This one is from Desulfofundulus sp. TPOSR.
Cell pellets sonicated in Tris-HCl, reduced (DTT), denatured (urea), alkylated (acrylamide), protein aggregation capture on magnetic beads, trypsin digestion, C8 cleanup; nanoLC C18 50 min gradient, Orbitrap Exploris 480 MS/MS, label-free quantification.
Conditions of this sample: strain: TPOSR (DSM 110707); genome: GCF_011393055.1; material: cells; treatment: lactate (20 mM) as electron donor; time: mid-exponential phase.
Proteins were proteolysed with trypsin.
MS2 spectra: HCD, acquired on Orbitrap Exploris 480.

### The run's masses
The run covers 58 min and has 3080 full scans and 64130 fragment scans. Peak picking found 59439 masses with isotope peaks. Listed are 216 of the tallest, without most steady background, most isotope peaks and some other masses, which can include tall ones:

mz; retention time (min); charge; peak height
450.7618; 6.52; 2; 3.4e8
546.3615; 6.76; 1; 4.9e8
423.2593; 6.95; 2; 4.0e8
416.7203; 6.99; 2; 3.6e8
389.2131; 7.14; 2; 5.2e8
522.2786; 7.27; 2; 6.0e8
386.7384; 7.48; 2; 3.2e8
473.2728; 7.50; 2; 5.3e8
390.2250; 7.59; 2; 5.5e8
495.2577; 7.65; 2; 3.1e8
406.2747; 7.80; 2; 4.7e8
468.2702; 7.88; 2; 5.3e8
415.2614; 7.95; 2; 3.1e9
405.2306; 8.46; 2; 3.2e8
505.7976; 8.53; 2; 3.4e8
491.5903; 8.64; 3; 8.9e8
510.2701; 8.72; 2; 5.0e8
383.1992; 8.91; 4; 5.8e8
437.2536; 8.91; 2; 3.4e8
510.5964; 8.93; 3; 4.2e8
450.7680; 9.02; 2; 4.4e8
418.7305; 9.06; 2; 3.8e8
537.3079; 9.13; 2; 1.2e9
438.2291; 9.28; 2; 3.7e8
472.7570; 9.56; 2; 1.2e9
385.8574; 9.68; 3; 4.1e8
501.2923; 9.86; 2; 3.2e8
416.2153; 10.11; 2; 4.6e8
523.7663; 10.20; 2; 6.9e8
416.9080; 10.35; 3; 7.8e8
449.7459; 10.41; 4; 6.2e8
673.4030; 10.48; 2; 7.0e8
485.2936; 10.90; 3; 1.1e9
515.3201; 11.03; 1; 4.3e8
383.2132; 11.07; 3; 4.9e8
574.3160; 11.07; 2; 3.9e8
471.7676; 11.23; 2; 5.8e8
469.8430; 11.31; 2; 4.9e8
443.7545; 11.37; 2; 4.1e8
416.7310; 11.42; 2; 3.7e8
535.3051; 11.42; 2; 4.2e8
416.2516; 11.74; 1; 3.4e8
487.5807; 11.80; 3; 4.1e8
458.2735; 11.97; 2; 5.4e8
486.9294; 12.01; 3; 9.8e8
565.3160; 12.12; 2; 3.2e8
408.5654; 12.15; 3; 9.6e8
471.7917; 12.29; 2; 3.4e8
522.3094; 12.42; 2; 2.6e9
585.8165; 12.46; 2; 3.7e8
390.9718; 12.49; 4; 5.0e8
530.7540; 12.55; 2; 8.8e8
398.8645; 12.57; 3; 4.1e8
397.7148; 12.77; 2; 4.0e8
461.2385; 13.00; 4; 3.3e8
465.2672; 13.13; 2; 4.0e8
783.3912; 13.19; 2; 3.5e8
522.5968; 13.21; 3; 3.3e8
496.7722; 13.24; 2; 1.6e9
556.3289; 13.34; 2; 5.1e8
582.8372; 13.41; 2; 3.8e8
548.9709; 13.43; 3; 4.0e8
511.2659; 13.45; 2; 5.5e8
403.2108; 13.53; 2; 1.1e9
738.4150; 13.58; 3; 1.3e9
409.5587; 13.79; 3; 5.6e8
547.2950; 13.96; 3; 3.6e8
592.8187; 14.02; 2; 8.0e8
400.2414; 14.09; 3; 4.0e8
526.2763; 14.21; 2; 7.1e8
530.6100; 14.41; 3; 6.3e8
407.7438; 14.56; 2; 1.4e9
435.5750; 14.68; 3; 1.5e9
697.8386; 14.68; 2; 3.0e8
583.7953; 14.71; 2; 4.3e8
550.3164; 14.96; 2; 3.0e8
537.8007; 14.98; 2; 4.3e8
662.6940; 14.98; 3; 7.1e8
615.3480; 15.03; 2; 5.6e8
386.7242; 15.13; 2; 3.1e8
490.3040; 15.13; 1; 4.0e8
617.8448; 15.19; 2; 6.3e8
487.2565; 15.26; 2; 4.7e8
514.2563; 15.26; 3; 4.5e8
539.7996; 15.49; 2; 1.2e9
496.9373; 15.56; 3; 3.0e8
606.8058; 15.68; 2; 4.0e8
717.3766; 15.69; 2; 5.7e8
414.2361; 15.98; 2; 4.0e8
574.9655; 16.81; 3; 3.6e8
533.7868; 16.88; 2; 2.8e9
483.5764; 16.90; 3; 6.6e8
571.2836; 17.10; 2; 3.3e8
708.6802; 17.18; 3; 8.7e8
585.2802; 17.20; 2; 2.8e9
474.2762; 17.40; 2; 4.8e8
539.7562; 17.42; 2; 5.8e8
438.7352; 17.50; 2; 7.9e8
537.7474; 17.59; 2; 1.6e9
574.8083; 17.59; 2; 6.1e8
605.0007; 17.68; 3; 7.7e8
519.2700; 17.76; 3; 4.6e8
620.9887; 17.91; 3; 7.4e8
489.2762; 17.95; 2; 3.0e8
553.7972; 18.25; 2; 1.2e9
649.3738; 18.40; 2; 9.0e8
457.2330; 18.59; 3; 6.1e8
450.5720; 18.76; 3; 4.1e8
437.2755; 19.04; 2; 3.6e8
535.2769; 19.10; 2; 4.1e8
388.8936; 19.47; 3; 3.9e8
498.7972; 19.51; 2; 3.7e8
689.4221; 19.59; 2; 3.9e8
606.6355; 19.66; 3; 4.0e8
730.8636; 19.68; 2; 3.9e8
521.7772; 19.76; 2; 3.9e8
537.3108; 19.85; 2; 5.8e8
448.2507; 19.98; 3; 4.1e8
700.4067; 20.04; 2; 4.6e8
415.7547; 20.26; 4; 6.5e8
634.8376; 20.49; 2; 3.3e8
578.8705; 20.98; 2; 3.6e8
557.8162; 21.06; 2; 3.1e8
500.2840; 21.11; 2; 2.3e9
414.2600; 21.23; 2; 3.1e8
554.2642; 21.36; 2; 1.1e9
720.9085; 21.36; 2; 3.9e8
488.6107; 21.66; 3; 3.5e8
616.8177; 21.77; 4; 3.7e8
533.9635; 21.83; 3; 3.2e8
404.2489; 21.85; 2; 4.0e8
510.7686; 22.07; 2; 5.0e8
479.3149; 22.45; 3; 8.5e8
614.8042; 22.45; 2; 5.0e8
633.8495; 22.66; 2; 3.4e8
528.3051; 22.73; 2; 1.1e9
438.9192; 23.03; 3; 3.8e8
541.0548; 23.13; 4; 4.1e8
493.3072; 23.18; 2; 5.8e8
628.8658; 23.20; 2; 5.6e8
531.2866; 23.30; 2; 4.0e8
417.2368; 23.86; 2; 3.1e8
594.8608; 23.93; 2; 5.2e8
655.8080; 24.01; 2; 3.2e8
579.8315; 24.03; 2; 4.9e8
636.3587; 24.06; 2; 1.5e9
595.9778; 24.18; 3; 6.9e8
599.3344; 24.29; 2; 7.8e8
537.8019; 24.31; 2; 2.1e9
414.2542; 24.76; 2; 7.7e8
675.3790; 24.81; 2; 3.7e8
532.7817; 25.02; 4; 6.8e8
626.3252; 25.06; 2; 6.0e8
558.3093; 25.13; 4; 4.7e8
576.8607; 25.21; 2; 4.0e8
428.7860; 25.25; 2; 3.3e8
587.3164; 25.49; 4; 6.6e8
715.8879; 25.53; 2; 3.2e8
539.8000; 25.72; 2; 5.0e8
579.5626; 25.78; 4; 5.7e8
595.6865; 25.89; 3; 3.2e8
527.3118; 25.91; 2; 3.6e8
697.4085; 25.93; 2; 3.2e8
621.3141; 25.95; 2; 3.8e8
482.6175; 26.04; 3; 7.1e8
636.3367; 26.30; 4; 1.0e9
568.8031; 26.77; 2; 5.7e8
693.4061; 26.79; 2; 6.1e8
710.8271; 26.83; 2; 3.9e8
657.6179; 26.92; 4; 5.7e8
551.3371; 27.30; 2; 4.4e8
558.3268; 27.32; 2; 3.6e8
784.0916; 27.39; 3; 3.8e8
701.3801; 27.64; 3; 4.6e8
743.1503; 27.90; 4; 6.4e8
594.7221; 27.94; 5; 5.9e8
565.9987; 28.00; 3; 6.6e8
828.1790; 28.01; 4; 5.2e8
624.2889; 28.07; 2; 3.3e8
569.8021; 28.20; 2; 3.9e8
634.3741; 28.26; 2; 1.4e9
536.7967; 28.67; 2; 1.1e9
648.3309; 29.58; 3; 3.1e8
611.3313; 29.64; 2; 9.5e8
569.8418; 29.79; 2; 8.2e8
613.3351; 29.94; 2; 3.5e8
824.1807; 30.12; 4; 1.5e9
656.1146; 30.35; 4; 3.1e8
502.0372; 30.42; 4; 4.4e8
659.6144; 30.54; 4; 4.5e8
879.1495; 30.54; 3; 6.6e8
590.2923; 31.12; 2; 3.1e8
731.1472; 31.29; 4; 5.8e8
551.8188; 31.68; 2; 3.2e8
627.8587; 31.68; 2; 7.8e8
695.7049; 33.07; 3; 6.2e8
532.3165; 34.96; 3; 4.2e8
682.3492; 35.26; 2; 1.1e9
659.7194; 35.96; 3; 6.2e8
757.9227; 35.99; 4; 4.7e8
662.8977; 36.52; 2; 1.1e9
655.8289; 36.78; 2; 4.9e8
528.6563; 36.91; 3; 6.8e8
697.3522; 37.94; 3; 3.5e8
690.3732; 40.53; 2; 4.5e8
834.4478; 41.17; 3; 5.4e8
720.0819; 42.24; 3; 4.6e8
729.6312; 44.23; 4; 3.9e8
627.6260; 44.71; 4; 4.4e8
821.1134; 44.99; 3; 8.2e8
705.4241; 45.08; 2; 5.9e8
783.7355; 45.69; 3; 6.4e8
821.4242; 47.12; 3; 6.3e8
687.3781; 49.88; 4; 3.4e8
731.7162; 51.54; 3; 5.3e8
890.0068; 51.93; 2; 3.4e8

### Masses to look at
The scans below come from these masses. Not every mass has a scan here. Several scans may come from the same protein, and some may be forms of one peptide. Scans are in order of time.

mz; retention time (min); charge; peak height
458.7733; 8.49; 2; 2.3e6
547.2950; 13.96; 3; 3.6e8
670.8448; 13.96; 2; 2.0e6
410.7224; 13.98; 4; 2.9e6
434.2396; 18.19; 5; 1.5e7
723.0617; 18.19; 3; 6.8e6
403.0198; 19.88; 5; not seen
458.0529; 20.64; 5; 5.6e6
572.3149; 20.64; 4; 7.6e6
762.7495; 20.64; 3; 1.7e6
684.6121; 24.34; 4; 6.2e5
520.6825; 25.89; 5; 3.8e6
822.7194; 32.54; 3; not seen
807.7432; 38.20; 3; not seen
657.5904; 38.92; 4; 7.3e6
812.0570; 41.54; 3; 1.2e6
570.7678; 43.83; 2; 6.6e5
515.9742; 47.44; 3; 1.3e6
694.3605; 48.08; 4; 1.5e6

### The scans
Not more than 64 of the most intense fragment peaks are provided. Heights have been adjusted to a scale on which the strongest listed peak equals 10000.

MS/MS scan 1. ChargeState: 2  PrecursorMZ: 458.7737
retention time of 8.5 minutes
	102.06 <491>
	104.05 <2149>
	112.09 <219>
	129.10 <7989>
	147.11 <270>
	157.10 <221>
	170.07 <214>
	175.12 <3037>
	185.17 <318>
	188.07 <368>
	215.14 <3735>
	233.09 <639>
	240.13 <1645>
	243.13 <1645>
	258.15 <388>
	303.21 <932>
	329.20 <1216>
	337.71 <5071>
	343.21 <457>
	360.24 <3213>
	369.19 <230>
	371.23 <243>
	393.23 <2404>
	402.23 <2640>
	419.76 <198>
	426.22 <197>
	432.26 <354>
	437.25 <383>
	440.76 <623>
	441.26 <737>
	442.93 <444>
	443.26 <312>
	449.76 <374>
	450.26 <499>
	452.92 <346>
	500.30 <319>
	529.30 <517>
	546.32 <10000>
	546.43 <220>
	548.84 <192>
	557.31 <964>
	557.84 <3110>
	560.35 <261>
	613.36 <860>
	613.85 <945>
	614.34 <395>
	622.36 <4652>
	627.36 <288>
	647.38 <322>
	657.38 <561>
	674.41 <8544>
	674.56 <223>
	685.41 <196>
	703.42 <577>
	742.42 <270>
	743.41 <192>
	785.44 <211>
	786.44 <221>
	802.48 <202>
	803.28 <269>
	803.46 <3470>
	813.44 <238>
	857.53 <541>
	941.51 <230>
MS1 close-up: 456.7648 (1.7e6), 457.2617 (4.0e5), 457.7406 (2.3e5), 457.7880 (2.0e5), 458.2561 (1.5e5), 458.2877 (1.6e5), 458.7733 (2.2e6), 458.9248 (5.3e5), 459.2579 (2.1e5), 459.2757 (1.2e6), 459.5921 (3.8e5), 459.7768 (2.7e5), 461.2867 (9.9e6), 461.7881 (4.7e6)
Best match: LEKWGKR - 0.99
Protein: Small ribosomal subunit protein bS6 (rpsF, A0A1M6D3X8, Desulfofundulus thermosubterraneus)
Fragment annotation:
175.12 y1+
303.21 y2+
360.24 y3+
546.32 y4+
674.41 y5+
337.71 y5++
803.46 y6+
402.23 y6++
243.13 b2+
371.23 b3+
557.31 b4+
343.21 y3-NH3+
657.38 y5-NH3+
329.20 y5-NH3++
785.44 y6-H2O+
393.23 y6-H2O++
215.14 a2+
450.26 precursor-NH3++
240.13 int. EK-H2O
258.15 int. EK
500.30 int. KWGK
102.06 Imm-E
112.09 Imm-R-NH3

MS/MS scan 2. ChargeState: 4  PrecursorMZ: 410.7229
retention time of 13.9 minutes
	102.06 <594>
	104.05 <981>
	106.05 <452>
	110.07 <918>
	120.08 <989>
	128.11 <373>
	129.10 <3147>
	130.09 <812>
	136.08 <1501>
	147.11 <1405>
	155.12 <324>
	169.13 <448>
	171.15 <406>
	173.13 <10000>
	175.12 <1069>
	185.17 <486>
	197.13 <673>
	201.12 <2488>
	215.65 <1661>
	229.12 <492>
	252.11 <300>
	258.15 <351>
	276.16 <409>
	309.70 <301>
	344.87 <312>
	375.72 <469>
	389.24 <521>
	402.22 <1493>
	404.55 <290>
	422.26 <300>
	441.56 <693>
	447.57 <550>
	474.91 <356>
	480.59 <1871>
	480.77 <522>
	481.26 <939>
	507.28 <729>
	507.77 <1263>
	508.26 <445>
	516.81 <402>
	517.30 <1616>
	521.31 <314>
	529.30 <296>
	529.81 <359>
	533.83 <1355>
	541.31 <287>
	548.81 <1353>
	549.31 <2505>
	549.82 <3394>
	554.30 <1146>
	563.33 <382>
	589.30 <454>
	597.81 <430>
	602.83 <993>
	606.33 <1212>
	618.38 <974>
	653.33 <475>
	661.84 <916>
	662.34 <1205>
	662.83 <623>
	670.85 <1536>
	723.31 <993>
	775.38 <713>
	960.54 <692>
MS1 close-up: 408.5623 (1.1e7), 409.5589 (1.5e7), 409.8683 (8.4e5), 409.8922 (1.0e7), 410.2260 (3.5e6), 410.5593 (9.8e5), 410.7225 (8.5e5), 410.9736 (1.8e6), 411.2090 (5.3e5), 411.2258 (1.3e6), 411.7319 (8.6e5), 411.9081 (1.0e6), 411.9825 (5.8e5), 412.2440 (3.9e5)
Best match: SLVENHGGEVTKLEK - 0.99
Protein: Small ribosomal subunit protein bS6 (rpsF, A0A1M6D3X8, Desulfofundulus thermosubterraneus)
Fragment annotation:
147.11 y1+
389.24 y3+
618.38 y5+
309.70 y5++
960.54 y9+
480.77 y9++
549.31 y10++
606.33 y11++
404.55 y11+++
670.85 y12++
447.57 y12+++
480.59 y13+++
201.12 b2+
129.10 y1-H2O+
130.09 y1-NH3+
258.15 y2-H2O+
597.81 y11-NH3++
661.84 y12-H2O++
662.34 y12-NH3++
173.13 a2+
229.12 int. VE
252.11 int. NH
102.06 Imm-E
110.07 Imm-H
549.82 y10++ 13C

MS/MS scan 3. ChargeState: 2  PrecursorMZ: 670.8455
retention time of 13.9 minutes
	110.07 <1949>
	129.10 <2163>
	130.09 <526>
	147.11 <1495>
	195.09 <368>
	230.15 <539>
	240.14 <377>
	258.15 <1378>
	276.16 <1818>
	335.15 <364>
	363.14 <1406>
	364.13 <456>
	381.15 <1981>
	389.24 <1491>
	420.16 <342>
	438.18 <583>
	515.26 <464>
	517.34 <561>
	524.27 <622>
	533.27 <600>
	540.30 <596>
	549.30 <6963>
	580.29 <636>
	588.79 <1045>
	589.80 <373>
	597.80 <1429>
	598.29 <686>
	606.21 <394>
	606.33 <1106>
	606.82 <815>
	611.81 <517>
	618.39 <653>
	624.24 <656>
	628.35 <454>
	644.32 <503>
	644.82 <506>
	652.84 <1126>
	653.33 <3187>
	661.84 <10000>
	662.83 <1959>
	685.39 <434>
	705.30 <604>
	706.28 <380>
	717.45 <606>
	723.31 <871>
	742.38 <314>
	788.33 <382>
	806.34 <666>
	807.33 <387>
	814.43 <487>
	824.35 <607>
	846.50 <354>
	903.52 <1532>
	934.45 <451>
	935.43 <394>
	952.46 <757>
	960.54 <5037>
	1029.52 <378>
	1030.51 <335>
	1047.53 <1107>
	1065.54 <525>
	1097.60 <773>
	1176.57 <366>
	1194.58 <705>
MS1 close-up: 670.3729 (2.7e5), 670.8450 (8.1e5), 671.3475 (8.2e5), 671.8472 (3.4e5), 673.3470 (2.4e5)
Relative to scan 2, this peptide measures about 299.19 Da lighter. The two peak together, so the shorter may have broken off the longer in the ion source. Shared peaks include scan 2's y1+, y3+, y5+, y9+, y10++ and y11++.
Best match: ENHGGEVTKLEK - 0.99
Protein: Small ribosomal subunit protein bS6 (rpsF, A0A1M6D3X8, Desulfofundulus thermosubterraneus)
Fragment annotation:
147.11 y1+
276.16 y2+
389.24 y3+
517.34 y4+
618.39 y5+
717.45 y6+
846.50 y7+
903.52 y8+
960.54 y9+
1097.60 y10+
549.30 y10++
606.33 y11++
381.15 b3+
438.18 b4+
624.24 b6+
723.31 b7+
824.35 b8+
952.46 b9+
1065.54 b10+
533.27 b10++
1194.58 b11+
597.80 b11++
129.10 y1-H2O+
130.09 y1-NH3+
258.15 y2-H2O+
540.30 y10-H2O++
363.14 b3-H2O+
364.13 b3-NH3+
420.16 b4-H2O+
705.30 b7-H2O+
706.28 b7-NH3+
806.34 b8-H2O+
807.33 b8-NH3+
934.45 b9-H2O+
935.43 b9-NH3+
1047.53 b10-H2O+
524.27 b10-H2O++
1176.57 b11-H2O+
588.79 b11-H2O++
661.84 precursor-H2O++
195.09 int. HG
230.15 int. TK
110.07 Imm-H

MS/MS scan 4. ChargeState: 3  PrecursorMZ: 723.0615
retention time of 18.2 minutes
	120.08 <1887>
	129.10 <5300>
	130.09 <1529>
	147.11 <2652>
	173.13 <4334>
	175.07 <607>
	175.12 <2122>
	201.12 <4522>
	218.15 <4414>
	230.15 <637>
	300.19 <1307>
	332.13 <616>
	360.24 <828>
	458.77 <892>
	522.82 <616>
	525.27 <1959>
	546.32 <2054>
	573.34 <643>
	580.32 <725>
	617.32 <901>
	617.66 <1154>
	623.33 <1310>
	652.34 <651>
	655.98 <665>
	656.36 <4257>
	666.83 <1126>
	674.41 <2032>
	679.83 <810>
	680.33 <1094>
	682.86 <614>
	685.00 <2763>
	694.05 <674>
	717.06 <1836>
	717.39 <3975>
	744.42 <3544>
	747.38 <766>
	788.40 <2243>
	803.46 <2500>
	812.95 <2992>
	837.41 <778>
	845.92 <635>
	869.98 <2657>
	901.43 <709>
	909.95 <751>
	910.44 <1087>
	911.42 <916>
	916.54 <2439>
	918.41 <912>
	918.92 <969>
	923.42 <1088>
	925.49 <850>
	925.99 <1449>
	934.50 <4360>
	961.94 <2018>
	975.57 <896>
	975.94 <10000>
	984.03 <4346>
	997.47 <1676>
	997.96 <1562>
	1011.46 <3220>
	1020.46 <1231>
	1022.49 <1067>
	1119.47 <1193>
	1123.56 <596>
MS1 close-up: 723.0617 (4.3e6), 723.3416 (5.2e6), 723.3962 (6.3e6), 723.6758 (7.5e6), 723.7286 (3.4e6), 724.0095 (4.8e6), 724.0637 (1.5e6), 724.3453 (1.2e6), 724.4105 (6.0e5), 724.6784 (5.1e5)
Against scan 2, the neutral mass is about 527.30 Da heavier. Shared peaks include scan 2's b2+. Moved by the same mass, divided by the ion's charge: scan 2's y1+ to 674.41 (y5+ here), y3+ to 916.54 (y7+ here), y5++ to 573.34 (y9++ here), y9++ to 744.42 (y13++ here), y10++ to 812.95 (y14++ here).
Best match: SLVENHGGEVTKLEKWGKR - 0.99
Protein: Small ribosomal subunit protein bS6 (rpsF, A0A1M6D3X8, Desulfofundulus thermosubterraneus)
Fragment annotation:
175.12 y1+
360.24 y3+
546.32 y4+
674.41 y5+
803.46 y6+
916.54 y7+
458.77 y7++
522.82 y8++
573.34 y9++
744.42 y13++
812.95 y14++
869.98 y15++
934.50 y16++
623.33 y16+++
984.03 y17++
656.36 y17+++
694.05 y18+++
201.12 b2+
300.19 b3+
680.33 b6+
923.42 b9+
1022.49 b10+
682.86 b13++
747.38 b14++
925.49 y16-H2O++
925.99 y16-NH3++
525.27 b5-H2O+
617.32 b12-H2O++
173.13 a2+
652.34 a6+
717.06 precursor-H2O+++
717.39 precursor-NH3+++
230.15 int. TK

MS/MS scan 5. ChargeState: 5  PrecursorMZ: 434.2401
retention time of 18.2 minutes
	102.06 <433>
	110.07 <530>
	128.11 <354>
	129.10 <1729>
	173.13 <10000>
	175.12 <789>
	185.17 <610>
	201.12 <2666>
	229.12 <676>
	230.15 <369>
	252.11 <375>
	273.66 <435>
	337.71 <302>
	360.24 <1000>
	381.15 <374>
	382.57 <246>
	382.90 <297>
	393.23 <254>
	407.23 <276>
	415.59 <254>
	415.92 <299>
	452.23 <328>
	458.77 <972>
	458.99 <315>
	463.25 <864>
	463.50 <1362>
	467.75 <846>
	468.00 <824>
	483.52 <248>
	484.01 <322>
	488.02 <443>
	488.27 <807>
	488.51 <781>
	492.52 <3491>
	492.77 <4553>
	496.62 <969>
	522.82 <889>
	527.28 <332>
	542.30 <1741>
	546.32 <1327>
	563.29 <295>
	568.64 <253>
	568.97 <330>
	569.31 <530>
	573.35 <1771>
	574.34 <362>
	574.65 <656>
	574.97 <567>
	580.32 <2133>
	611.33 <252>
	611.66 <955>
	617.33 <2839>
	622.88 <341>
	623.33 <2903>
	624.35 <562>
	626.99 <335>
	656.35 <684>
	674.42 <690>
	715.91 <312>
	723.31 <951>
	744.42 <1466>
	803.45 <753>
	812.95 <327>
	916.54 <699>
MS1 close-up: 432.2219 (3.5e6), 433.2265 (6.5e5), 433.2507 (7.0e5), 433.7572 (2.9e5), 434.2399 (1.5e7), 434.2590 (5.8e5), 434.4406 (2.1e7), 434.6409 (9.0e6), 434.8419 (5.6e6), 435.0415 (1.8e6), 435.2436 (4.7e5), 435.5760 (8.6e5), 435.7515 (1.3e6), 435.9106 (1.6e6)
The same neutral mass as scan 4, at another charge and at about the same time. Shared peaks include scan 4's y7+, y7++, y8++, y9++, y13++, y14++, y16+++ and y17+++.
Best match: SLVENHGGEVTKLEKWGKR - 0.99
Protein: Small ribosomal subunit protein bS6 (rpsF, A0A1M6D3X8, Desulfofundulus thermosubterraneus)
Fragment annotation:
175.12 y1+
360.24 y3+
546.32 y4+
273.66 y4++
674.42 y5+
337.71 y5++
803.45 y6+
916.54 y7+
458.77 y7++
522.82 y8++
573.35 y9++
382.57 y9+++
622.88 y10++
415.59 y10+++
715.91 y12++
744.42 y13++
496.62 y13+++
812.95 y14++
542.30 y14+++
580.32 y15+++
623.33 y16+++
656.35 y17+++
201.12 b2+
393.23 y6-H2O++
173.13 a2+
229.12 int. VE
230.15 int. TK
252.11 int. NH
381.15 int. ENH
102.06 Imm-E
110.07 Imm-H
382.90 y9+++ 13C
415.92 y10+++ 13C

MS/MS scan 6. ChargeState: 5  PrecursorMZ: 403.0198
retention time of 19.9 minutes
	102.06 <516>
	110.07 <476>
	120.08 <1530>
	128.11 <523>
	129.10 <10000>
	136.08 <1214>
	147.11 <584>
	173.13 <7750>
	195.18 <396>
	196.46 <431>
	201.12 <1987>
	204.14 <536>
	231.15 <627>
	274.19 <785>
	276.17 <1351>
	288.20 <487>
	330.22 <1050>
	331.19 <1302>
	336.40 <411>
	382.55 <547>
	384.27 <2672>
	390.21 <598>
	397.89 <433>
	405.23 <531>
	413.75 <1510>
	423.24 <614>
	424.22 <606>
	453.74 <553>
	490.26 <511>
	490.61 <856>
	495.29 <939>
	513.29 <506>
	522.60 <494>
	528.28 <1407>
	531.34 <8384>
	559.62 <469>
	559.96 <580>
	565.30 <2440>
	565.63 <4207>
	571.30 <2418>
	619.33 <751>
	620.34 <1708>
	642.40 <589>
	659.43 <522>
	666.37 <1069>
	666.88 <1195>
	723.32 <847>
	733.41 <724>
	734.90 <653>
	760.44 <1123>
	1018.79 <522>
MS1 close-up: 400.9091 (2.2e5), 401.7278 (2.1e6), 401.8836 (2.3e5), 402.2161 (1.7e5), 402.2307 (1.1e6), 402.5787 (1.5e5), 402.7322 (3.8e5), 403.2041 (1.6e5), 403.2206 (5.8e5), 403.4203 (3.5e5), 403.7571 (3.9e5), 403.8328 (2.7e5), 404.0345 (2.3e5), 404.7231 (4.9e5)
Against scan 4, the neutral mass is about 156.10 Da lighter. Shared peaks include that scan's b2+. Moved by the same mass, divided by the ion's charge: that scan's y3+ to 204.14 (y2+ here), y4+ to 390.21 (y3+ here), y7+ to 760.44 (y6+ here), y9++ to 495.29 (y8++ here), y13++ to 666.37 (y12++ here).
Best match: SLVENHGGEVTKLEKWGK - 0.99
Protein: Small ribosomal subunit protein bS6 (rpsF, A0A1M6D3X8, Desulfofundulus thermosubterraneus)
Fragment annotation:
147.11 y1+
204.14 y2+
390.21 y3+
760.44 y6+
495.29 y8++
666.37 y12++
734.90 y13++
490.26 y13+++
528.28 y14+++
571.30 y15+++
201.12 b2+
129.10 y1-H2O+
173.13 a2+
102.06 Imm-E
110.07 Imm-H
666.88 y12++ 13C

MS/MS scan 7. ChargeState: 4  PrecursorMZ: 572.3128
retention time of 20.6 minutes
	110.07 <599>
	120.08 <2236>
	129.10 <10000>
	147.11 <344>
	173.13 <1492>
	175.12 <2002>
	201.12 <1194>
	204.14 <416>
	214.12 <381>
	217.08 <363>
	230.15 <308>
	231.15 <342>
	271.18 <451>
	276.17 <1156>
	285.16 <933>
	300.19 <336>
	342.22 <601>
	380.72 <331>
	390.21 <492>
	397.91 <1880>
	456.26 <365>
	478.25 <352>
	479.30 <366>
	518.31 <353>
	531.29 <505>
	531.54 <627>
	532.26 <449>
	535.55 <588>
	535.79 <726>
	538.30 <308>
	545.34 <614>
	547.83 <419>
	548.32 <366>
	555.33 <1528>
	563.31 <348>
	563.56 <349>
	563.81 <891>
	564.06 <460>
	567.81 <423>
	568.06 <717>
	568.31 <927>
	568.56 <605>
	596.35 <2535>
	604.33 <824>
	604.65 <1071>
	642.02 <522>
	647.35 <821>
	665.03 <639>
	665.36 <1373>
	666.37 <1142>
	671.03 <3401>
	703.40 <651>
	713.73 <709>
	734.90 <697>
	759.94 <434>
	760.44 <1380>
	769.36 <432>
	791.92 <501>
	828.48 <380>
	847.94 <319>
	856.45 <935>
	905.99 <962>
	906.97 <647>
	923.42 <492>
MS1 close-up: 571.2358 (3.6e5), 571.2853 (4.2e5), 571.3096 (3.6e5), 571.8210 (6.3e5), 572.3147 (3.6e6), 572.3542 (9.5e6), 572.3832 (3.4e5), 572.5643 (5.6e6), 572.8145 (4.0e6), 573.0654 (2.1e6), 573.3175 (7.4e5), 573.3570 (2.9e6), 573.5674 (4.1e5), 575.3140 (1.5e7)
Against scan 6, the neutral mass is about 275.16 Da heavier. Shared peaks include scan 6's y1+, y2+, y3+, y6+, y12++ and y13++.
Best match: FKSLVENHGGEVTKLEKWGK - 0.99
Protein: Small ribosomal subunit protein bS6 (rpsF, A0A1M6D3X8, Desulfofundulus thermosubterraneus)
Fragment annotation:
147.11 y1+
204.14 y2+
390.21 y3+
518.31 y4+
647.35 y5+
760.44 y6+
380.72 y6++
666.37 y12++
734.90 y13++
791.92 y14++
856.45 y15++
905.99 y16++
604.33 y16+++
642.02 y17+++
671.03 y18+++
713.73 y19+++
535.55 y19++++
276.17 b2+
478.25 b8++
129.10 y1-H2O+
847.94 y15-NH3++
567.81 precursor-H2O++++
568.06 precursor-NH3++++
300.19 int. SLV
110.07 Imm-H
120.08 Imm-F
535.79 y19++++ 13C
568.31 precursor-NH3++++ 13C
604.65 y16+++ 13C

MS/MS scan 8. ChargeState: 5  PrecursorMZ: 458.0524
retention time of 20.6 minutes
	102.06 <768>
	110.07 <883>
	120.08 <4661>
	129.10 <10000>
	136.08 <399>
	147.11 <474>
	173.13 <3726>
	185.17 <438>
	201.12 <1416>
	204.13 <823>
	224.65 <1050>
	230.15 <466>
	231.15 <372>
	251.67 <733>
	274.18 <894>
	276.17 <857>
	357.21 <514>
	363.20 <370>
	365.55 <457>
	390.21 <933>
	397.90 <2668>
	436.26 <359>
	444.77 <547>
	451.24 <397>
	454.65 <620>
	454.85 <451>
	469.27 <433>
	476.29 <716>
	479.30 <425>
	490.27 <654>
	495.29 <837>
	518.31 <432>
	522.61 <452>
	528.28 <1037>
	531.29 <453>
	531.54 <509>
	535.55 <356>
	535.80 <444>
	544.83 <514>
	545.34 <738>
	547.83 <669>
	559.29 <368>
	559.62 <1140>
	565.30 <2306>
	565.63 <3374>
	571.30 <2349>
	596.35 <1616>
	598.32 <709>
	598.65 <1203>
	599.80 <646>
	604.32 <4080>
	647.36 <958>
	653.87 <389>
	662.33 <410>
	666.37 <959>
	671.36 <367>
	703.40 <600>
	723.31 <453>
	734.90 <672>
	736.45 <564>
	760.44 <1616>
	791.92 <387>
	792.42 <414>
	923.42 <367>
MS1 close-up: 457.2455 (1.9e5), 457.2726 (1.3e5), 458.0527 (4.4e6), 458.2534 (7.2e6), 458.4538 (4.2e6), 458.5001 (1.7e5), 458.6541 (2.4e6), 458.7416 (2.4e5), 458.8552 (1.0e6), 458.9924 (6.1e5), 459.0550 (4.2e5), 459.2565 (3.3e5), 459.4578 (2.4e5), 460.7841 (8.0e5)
Same neutral mass as scan 7, at another charge and at about the same time. The peaks in common include that scan's y3+, y4+, y5+, y6+, y12++, y13++, y14++ and y16+++.
Best match: FKSLVENHGGEVTKLEKWGK - 0.99
Protein: Small ribosomal subunit protein bS6 (rpsF, A0A1M6D3X8, Desulfofundulus thermosubterraneus)
Fragment annotation:
147.11 y1+
204.13 y2+
390.21 y3+
518.31 y4+
647.36 y5+
760.44 y6+
444.77 y7++
495.29 y8++
544.83 y9++
666.37 y12++
734.90 y13++
490.27 y13+++
791.92 y14++
528.28 y14+++
571.30 y15+++
604.32 y16+++
276.17 b2+
363.20 b3+
476.29 b4+
599.80 b11++
129.10 y1-H2O+
436.26 y7-NH3++
454.65 precursor-NH3^5
102.06 Imm-E
110.07 Imm-H
120.08 Imm-F
454.85 precursor-NH3^5 13C

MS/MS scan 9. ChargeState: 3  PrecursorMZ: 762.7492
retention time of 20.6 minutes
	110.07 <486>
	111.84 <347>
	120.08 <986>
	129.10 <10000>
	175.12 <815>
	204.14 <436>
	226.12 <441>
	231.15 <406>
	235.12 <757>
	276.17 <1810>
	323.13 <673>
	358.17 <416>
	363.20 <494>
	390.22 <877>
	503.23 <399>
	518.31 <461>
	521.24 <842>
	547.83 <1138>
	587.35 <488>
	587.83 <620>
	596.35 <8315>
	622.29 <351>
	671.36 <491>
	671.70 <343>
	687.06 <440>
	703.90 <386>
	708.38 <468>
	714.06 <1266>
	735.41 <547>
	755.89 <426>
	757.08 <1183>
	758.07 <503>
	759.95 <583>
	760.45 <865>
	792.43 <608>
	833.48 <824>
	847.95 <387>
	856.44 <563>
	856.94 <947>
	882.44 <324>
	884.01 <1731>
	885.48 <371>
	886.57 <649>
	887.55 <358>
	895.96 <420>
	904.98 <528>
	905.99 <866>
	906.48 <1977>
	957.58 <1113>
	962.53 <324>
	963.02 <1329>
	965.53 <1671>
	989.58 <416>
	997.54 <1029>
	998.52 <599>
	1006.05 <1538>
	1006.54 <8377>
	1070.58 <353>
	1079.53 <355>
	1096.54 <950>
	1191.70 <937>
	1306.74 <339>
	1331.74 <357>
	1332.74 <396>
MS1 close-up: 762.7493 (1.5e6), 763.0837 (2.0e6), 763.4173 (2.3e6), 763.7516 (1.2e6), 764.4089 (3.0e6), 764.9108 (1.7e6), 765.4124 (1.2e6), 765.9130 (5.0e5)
The same neutral mass as scan 8, at another charge and at about the same time. Recurring here: that scan's b2+, b3+, y2+, y3+, y4+ and y6+.
Best match: FKSLVENHGGEVTKLEKWGK - 0.99
Protein: Small ribosomal subunit protein bS6 (rpsF, A0A1M6D3X8, Desulfofundulus thermosubterraneus)
Fragment annotation:
204.14 y2+
390.22 y3+
518.31 y4+
760.45 y6+
989.58 y8+
1331.74 y12+
856.44 y15++
905.99 y16++
962.53 y17++
1006.05 y18++
276.17 b2+
363.20 b3+
1070.58 b19++
129.10 y1-H2O+
847.95 y15-NH3++
997.54 y18-NH3++
757.08 precursor-NH3+++
110.07 Imm-H
120.08 Imm-F
856.94 y15++ 13C
1332.74 y12+ 13C

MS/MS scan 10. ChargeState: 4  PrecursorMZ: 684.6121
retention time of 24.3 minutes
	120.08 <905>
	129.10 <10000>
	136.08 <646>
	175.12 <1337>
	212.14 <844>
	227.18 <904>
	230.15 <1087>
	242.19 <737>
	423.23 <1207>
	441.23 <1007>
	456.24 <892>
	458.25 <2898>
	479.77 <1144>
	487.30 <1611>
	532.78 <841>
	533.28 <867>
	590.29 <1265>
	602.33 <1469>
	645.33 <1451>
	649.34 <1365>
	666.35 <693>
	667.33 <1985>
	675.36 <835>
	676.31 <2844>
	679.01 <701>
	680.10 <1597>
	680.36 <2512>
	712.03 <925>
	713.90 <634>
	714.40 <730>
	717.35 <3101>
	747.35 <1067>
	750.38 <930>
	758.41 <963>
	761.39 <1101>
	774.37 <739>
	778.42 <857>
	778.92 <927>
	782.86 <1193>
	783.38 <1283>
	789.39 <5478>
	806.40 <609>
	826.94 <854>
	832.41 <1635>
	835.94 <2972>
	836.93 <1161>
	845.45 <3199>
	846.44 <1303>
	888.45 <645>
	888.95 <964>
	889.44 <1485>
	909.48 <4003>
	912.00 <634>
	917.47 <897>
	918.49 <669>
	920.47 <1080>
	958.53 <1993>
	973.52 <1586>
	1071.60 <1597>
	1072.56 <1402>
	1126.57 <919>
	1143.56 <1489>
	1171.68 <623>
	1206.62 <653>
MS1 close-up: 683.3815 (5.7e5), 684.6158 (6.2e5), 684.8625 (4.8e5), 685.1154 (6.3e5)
Best match: no peptide assigned
Seems to contain ions of: RPDGSYIKFDENAAVIIKDDKSPR (4+, m/z 684.36): y1+ 175.12, y4+ 487.30, y5+ 602.33, b6+ 676.31, y6+ 717.35, b7+ 789.39, y7+ 845.45, y8+ 958.53

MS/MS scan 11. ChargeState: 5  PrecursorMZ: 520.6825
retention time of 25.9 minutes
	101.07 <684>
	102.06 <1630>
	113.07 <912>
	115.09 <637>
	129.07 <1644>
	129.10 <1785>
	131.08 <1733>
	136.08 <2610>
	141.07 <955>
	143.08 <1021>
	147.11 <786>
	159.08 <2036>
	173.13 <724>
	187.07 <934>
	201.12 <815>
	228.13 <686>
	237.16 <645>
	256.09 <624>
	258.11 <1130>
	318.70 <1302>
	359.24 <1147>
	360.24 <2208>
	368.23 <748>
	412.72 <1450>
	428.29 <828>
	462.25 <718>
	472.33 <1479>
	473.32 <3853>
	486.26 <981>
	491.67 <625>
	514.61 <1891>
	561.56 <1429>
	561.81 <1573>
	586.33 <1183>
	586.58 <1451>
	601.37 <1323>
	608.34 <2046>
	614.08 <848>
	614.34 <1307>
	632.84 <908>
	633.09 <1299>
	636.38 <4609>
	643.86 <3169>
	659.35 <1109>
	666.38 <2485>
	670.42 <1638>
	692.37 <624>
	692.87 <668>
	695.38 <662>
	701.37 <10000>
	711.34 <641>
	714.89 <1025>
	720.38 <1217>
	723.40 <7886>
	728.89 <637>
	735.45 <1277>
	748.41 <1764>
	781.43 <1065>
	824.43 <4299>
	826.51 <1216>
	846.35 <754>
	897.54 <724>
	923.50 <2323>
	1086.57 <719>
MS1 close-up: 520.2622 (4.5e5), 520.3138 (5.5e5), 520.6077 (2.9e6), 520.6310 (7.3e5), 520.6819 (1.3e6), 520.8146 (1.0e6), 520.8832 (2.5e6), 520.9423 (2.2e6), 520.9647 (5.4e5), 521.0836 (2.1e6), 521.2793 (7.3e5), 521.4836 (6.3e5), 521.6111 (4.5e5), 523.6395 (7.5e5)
Best match: AGEVAEKFKSLVENHGGEVTKLEK - 0.90
Protein: Small ribosomal subunit protein bS6 (rpsF, A0A1M6D3X8, Desulfofundulus thermosubterraneus)
Fragment annotation:
147.11 y1+
720.38 y13++
748.41 y20+++
781.43 y21+++
129.07 b2+
258.11 b3+
129.10 y1-H2O+
101.07 a2+
102.06 Imm-E

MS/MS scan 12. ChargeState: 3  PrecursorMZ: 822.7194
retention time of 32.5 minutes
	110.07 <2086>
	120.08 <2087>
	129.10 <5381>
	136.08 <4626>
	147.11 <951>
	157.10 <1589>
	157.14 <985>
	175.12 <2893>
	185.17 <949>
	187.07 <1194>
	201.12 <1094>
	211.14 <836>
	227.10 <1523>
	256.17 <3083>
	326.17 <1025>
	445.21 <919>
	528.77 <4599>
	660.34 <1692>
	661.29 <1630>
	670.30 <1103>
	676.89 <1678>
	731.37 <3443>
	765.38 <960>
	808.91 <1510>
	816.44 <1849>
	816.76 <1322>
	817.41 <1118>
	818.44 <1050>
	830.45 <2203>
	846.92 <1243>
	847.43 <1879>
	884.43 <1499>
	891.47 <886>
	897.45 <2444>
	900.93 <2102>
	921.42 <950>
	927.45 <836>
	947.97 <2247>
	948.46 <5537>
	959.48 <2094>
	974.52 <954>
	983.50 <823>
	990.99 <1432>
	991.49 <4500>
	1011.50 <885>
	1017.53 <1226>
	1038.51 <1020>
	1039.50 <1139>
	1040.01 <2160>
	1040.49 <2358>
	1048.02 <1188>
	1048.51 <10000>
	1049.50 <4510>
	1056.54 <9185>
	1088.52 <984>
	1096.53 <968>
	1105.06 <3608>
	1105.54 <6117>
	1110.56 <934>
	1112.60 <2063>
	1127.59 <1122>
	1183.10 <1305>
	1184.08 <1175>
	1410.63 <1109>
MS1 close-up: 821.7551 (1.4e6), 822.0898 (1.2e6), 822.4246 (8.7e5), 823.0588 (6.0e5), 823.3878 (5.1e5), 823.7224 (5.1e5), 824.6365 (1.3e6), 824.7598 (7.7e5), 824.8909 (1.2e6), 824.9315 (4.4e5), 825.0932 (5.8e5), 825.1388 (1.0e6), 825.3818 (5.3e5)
Best match: EGLYM[+15.9949]IM[+15.9949]HFNAAPEVAQELDR - 0.90
Protein: Small ribosomal subunit protein bS6 (rpsF, A0A1M6D3X8, Desulfofundulus thermosubterraneus)
Fragment annotation:
175.12 y1+
660.34 y5+
731.37 y6+
830.45 y7+
959.48 y8+
1056.54 y9+
528.77 y9++
1127.59 y10+
187.07 b2+
670.30 b11++
1410.63 b12+
1038.51 y9-H2O+
1039.50 y9-NH3+
1110.56 y10-NH3+
445.21 b4-H2O+
661.29 b11-H2O++
326.17 int. PEV
110.07 Imm-H
120.08 Imm-F
136.08 Imm-Y

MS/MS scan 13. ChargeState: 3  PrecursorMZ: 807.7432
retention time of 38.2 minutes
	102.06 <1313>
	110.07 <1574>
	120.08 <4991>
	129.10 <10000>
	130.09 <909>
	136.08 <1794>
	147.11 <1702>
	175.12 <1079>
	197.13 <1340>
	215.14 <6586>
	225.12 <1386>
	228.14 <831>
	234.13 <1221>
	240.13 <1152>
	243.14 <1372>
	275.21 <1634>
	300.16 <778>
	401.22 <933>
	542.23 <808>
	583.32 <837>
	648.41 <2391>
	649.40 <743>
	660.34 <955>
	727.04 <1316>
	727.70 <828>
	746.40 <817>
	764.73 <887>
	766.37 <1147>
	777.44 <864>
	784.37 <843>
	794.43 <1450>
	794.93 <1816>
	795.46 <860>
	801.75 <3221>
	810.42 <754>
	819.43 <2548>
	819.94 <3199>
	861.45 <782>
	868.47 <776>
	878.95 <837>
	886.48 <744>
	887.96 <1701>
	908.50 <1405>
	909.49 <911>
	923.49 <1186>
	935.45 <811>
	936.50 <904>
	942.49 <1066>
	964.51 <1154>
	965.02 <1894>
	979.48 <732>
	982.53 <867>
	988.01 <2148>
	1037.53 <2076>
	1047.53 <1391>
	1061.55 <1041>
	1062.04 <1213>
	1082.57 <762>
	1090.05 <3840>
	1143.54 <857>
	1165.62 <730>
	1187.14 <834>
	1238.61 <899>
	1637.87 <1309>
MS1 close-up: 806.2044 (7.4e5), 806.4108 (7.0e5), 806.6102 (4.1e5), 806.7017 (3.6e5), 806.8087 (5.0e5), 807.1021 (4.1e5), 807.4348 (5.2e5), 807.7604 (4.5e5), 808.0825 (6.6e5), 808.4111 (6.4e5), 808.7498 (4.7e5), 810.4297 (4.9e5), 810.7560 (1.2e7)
Best match: no peptide assigned

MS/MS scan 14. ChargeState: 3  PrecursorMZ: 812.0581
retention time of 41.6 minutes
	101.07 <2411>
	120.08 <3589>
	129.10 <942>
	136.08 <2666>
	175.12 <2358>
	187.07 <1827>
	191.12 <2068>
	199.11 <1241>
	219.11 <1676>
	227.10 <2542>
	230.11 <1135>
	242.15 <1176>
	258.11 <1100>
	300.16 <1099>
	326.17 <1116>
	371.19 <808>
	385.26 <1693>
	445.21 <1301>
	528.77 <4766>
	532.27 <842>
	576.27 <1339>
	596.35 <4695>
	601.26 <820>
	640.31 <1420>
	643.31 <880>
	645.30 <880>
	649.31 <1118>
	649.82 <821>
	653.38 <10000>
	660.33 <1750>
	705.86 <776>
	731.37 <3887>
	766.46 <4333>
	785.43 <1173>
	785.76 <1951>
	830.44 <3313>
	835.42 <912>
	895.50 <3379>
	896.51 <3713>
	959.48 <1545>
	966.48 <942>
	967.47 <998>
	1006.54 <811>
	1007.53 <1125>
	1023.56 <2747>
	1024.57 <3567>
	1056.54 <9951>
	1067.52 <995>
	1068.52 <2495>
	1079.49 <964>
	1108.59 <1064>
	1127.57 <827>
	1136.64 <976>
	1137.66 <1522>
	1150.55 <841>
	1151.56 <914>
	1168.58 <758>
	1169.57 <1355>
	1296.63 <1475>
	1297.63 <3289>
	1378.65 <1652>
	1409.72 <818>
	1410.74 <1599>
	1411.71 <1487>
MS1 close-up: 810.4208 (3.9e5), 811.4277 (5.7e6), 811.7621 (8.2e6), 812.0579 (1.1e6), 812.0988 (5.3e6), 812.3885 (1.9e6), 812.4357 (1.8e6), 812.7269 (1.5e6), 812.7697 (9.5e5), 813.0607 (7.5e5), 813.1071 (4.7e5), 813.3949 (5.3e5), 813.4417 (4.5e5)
Compared with scan 12, the neutral mass is about 31.98 Da lighter. The peaks in common include that scan's y1+, y5+, y6+, y7+, y8+, y9+, y9++ and y10+. Shifted by that mass: scan 12's b12+ to 1378.65.
Best match: EGLYMIMHFNAAPEVAQELDR - 0.99
Protein: Small ribosomal subunit protein bS6 (rpsF, A0A1M6D3X8, Desulfofundulus thermosubterraneus)
Fragment annotation:
175.12 y1+
532.27 y4+
660.33 y5+
731.37 y6+
830.44 y7+
959.48 y8+
1056.54 y9+
528.77 y9++
1127.57 y10+
187.07 b2+
300.16 b3+
1378.65 b12+
643.31 y5-NH3+
445.21 b4-H2O+
645.30 b11-H2O++
326.17 int. PEV
371.19 int. QEL
101.07 Imm-Q
120.08 Imm-F
136.08 Imm-Y

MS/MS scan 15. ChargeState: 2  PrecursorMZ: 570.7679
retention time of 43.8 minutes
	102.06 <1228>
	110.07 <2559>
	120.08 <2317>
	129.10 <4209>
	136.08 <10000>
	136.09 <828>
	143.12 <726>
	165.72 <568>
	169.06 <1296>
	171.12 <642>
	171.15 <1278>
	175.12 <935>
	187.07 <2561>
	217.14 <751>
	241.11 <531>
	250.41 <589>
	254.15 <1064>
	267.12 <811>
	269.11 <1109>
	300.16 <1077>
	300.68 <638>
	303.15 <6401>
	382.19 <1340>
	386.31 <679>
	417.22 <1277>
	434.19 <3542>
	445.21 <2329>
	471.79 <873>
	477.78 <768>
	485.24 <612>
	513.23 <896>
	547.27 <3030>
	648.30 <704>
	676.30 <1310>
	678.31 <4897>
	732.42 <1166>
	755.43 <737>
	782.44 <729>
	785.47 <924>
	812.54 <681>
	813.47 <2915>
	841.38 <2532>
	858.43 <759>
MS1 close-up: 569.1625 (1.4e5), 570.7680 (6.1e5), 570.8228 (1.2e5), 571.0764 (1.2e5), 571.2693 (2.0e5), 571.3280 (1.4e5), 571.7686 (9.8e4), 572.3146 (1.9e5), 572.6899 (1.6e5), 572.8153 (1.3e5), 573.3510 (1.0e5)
Best match: EGLYMIMHF - 0.99
Protein: Small ribosomal subunit protein bS6 (rpsF, A0A1M6D3X8, Desulfofundulus thermosubterraneus)
Fragment annotation:
303.15 y2+
434.19 y3+
547.27 y4+
678.31 y5+
841.38 y6+
187.07 b2+
300.16 b3+
169.06 b2-H2O+
445.21 b4-H2O+
102.06 a1+
143.12 int. GL-CO
171.12 int. GL
241.11 int. MH-CO
269.11 int. MH
382.19 int. IMH
110.07 Imm-H
120.08 Imm-F
136.08 Imm-Y

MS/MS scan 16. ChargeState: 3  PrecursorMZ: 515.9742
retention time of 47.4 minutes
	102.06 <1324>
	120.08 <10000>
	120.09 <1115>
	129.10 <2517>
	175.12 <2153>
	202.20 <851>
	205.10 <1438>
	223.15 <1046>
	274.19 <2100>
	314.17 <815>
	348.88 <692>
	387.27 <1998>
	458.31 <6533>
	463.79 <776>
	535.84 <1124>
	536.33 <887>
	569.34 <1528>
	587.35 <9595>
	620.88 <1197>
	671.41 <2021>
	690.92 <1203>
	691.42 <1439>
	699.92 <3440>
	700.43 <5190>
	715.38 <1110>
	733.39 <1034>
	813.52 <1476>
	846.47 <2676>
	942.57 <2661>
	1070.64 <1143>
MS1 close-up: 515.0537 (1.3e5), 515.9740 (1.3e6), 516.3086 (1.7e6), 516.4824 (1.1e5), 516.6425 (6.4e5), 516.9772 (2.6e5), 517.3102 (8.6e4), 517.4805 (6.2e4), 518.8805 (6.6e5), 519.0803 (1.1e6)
Best match: FGTGIKELLEAIVR - 0.99
Protein: Elongation factor 4 (lepA, A0A1M6ABP5, Desulfofundulus thermosubterraneus)
Fragment annotation:
175.12 y1+
274.19 y2+
387.27 y3+
458.31 y4+
587.35 y5+
700.43 y6+
813.52 y7+
942.57 y8+
1070.64 y9+
535.84 y9++
620.88 y11++
671.41 y12++
699.92 y13++
205.10 b2+
733.39 b7+
846.47 b8+
569.34 y5-H2O+
690.92 y13-H2O++
715.38 b7-H2O+
314.17 int. LEA
102.06 Imm-E
120.08 Imm-F
691.42 y13-H2O++ 13C

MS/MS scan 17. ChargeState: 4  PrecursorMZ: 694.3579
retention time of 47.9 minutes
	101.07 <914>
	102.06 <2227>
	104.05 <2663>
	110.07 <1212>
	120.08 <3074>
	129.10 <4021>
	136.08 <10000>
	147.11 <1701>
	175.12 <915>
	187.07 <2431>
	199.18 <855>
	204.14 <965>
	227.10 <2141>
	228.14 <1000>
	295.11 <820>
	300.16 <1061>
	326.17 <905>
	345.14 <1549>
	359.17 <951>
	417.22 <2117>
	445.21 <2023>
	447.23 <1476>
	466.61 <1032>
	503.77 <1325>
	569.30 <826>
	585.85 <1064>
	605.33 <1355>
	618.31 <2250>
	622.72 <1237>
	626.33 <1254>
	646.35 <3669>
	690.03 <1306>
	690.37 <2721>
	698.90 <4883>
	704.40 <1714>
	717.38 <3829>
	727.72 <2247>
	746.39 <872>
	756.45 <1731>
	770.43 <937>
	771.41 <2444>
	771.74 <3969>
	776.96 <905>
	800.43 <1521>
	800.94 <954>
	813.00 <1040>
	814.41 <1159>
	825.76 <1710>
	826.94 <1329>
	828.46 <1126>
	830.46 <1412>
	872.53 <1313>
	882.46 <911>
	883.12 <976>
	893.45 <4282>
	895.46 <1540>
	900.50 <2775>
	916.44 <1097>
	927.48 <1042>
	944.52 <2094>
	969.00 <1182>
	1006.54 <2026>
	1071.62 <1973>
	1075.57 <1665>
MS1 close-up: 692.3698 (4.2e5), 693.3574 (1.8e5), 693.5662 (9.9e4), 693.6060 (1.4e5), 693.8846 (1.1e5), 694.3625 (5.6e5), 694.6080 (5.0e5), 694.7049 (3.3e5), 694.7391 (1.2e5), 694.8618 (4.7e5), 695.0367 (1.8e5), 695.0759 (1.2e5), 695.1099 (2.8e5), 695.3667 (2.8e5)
Compared with scan 14, the neutral mass is about 340.25 Da heavier. The peaks in common include scan 14's b2+ and b3+. Shifted by that mass, divided by the ion's charge: that scan's y4+ to 872.53 (y7+ here), y6+ to 1071.62 (y9+ here), y9++ to 698.90 (y12++ here).
Best match: EGLYMIMHFNAAPEVAQELDRVLK - 0.99
Protein: Small ribosomal subunit protein bS6 (rpsF, A0A1M6D3X8, Desulfofundulus thermosubterraneus)
Fragment annotation:
147.11 y1+
872.53 y7+
1071.62 y9+
585.85 y10++
698.90 y12++
826.94 y15++
900.50 y16++
969.00 y17++
646.35 y17+++
690.03 y18+++
727.72 y19+++
771.41 y20+++
825.76 y21+++
882.46 y23+++
187.07 b2+
300.16 b3+
129.10 y1-H2O+
690.37 y12-NH3++
445.21 b4-H2O+
102.06 a1+
227.10 int. PE
295.11 int. YM
101.07 Imm-Q
104.05 Imm-M
110.07 Imm-H
120.08 Imm-F
136.08 Imm-Y
771.74 y20+++ 13C
Likely also present: RPEPNVAEIMNIVGDIEGK (3+, m/z 694.36): y2+ 204.14, y6+ 618.31, y7+ 717.38, y8+ 830.46, b9+ 1006.54

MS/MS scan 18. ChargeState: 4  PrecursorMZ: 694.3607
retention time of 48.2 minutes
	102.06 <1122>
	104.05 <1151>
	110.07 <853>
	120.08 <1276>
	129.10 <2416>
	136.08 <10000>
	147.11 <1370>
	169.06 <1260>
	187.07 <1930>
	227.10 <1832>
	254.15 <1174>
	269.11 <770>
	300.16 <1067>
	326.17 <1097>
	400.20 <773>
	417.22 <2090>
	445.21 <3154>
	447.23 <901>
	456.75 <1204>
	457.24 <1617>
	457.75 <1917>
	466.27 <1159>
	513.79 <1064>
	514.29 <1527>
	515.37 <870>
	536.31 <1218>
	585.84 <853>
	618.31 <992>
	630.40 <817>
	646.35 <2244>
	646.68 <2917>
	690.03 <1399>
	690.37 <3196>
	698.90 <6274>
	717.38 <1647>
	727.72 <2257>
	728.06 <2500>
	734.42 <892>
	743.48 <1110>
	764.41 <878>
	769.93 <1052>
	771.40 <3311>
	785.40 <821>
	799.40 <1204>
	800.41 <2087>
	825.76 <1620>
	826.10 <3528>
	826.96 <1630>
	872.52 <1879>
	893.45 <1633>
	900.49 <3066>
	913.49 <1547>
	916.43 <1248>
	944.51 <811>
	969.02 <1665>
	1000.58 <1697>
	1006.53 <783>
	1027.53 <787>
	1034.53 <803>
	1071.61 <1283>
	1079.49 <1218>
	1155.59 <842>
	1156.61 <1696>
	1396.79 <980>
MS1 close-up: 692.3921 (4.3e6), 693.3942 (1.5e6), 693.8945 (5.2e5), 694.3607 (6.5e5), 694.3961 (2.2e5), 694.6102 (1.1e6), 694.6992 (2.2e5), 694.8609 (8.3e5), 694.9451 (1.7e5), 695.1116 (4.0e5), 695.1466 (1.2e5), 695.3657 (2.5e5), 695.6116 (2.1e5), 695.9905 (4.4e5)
The same precursor as scan 17 and at about the same time. Shared peaks include that scan's y15++, y16++, y17++, y17+++, y18+++, y19+++, y20+++ and y21+++.
Best match: EGLYMIMHFNAAPEVAQELDRVLK - 0.99
Protein: Small ribosomal subunit protein bS6 (rpsF, A0A1M6D3X8, Desulfofundulus thermosubterraneus)
Fragment annotation:
147.11 y1+
515.37 y4+
630.40 y5+
743.48 y6+
872.52 y7+
1000.58 y8+
1071.61 y9+
536.31 y9++
585.84 y10++
1396.79 y12+
698.90 y12++
466.27 y12+++
734.42 y13++
769.93 y14++
826.96 y15++
900.49 y16++
969.02 y17++
646.35 y17+++
1034.53 y18++
690.03 y18+++
727.72 y19+++
1156.61 y20++
771.40 y20+++
825.76 y21+++
187.07 b2+
300.16 b3+
129.10 y1-H2O+
169.06 b2-H2O+
445.21 b4-H2O+
102.06 a1+
227.10 int. PE
269.11 int. MH
326.17 int. PEV
104.05 Imm-M
110.07 Imm-H
120.08 Imm-F
136.08 Imm-Y
646.68 y17+++ 13C
690.37 y18+++ 13C
826.10 y21+++ 13C
Likely also present: RPEPNVAEIMNIVGDIEGK (3+, m/z 694.36): y7+ 717.38, b7+ 764.41, b8+ 893.45, y9+ 944.51, b9+ 1006.53

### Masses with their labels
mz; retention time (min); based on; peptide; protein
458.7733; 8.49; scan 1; LEKWGKR; rpsF
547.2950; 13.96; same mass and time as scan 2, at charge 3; SLVENHGGEVTKLEK; rpsF
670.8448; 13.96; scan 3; ENHGGEVTKLEK; rpsF
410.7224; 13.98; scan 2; SLVENHGGEVTKLEK; rpsF
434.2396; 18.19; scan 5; SLVENHGGEVTKLEKWGKR; rpsF
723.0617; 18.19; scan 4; SLVENHGGEVTKLEKWGKR; rpsF
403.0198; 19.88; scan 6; SLVENHGGEVTKLEKWGK; rpsF
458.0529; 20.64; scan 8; FKSLVENHGGEVTKLEKWGK; rpsF
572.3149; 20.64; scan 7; FKSLVENHGGEVTKLEKWGK; rpsF
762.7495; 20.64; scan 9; FKSLVENHGGEVTKLEKWGK; rpsF
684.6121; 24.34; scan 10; unlabelled; -
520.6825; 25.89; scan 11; AGEVAEKFKSLVENHGGEVTKLEK; rpsF
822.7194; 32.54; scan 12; EGLYM[+15.9949]IM[+15.9949]HFNAAPEVAQELDR; rpsF
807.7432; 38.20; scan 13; unlabelled; -
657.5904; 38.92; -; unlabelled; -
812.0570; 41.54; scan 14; EGLYMIMHFNAAPEVAQELDR; rpsF
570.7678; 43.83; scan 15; EGLYMIMHF; rpsF
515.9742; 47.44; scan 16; FGTGIKELLEAIVR; lepA
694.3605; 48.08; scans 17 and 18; EGLYMIMHFNAAPEVAQELDRVLK; rpsF

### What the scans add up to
- Scans 1, 2, 3, 4, 5, 6, 7, 8, 9, 11, 12, 14, 15, 17 and 18: 10 peptides of Small ribosomal subunit protein bS6 (rpsF, A0A1M6D3X8, Desulfofundulus thermosubterraneus). These scans cover residues 19-46 and 57-80 of its 95 residues.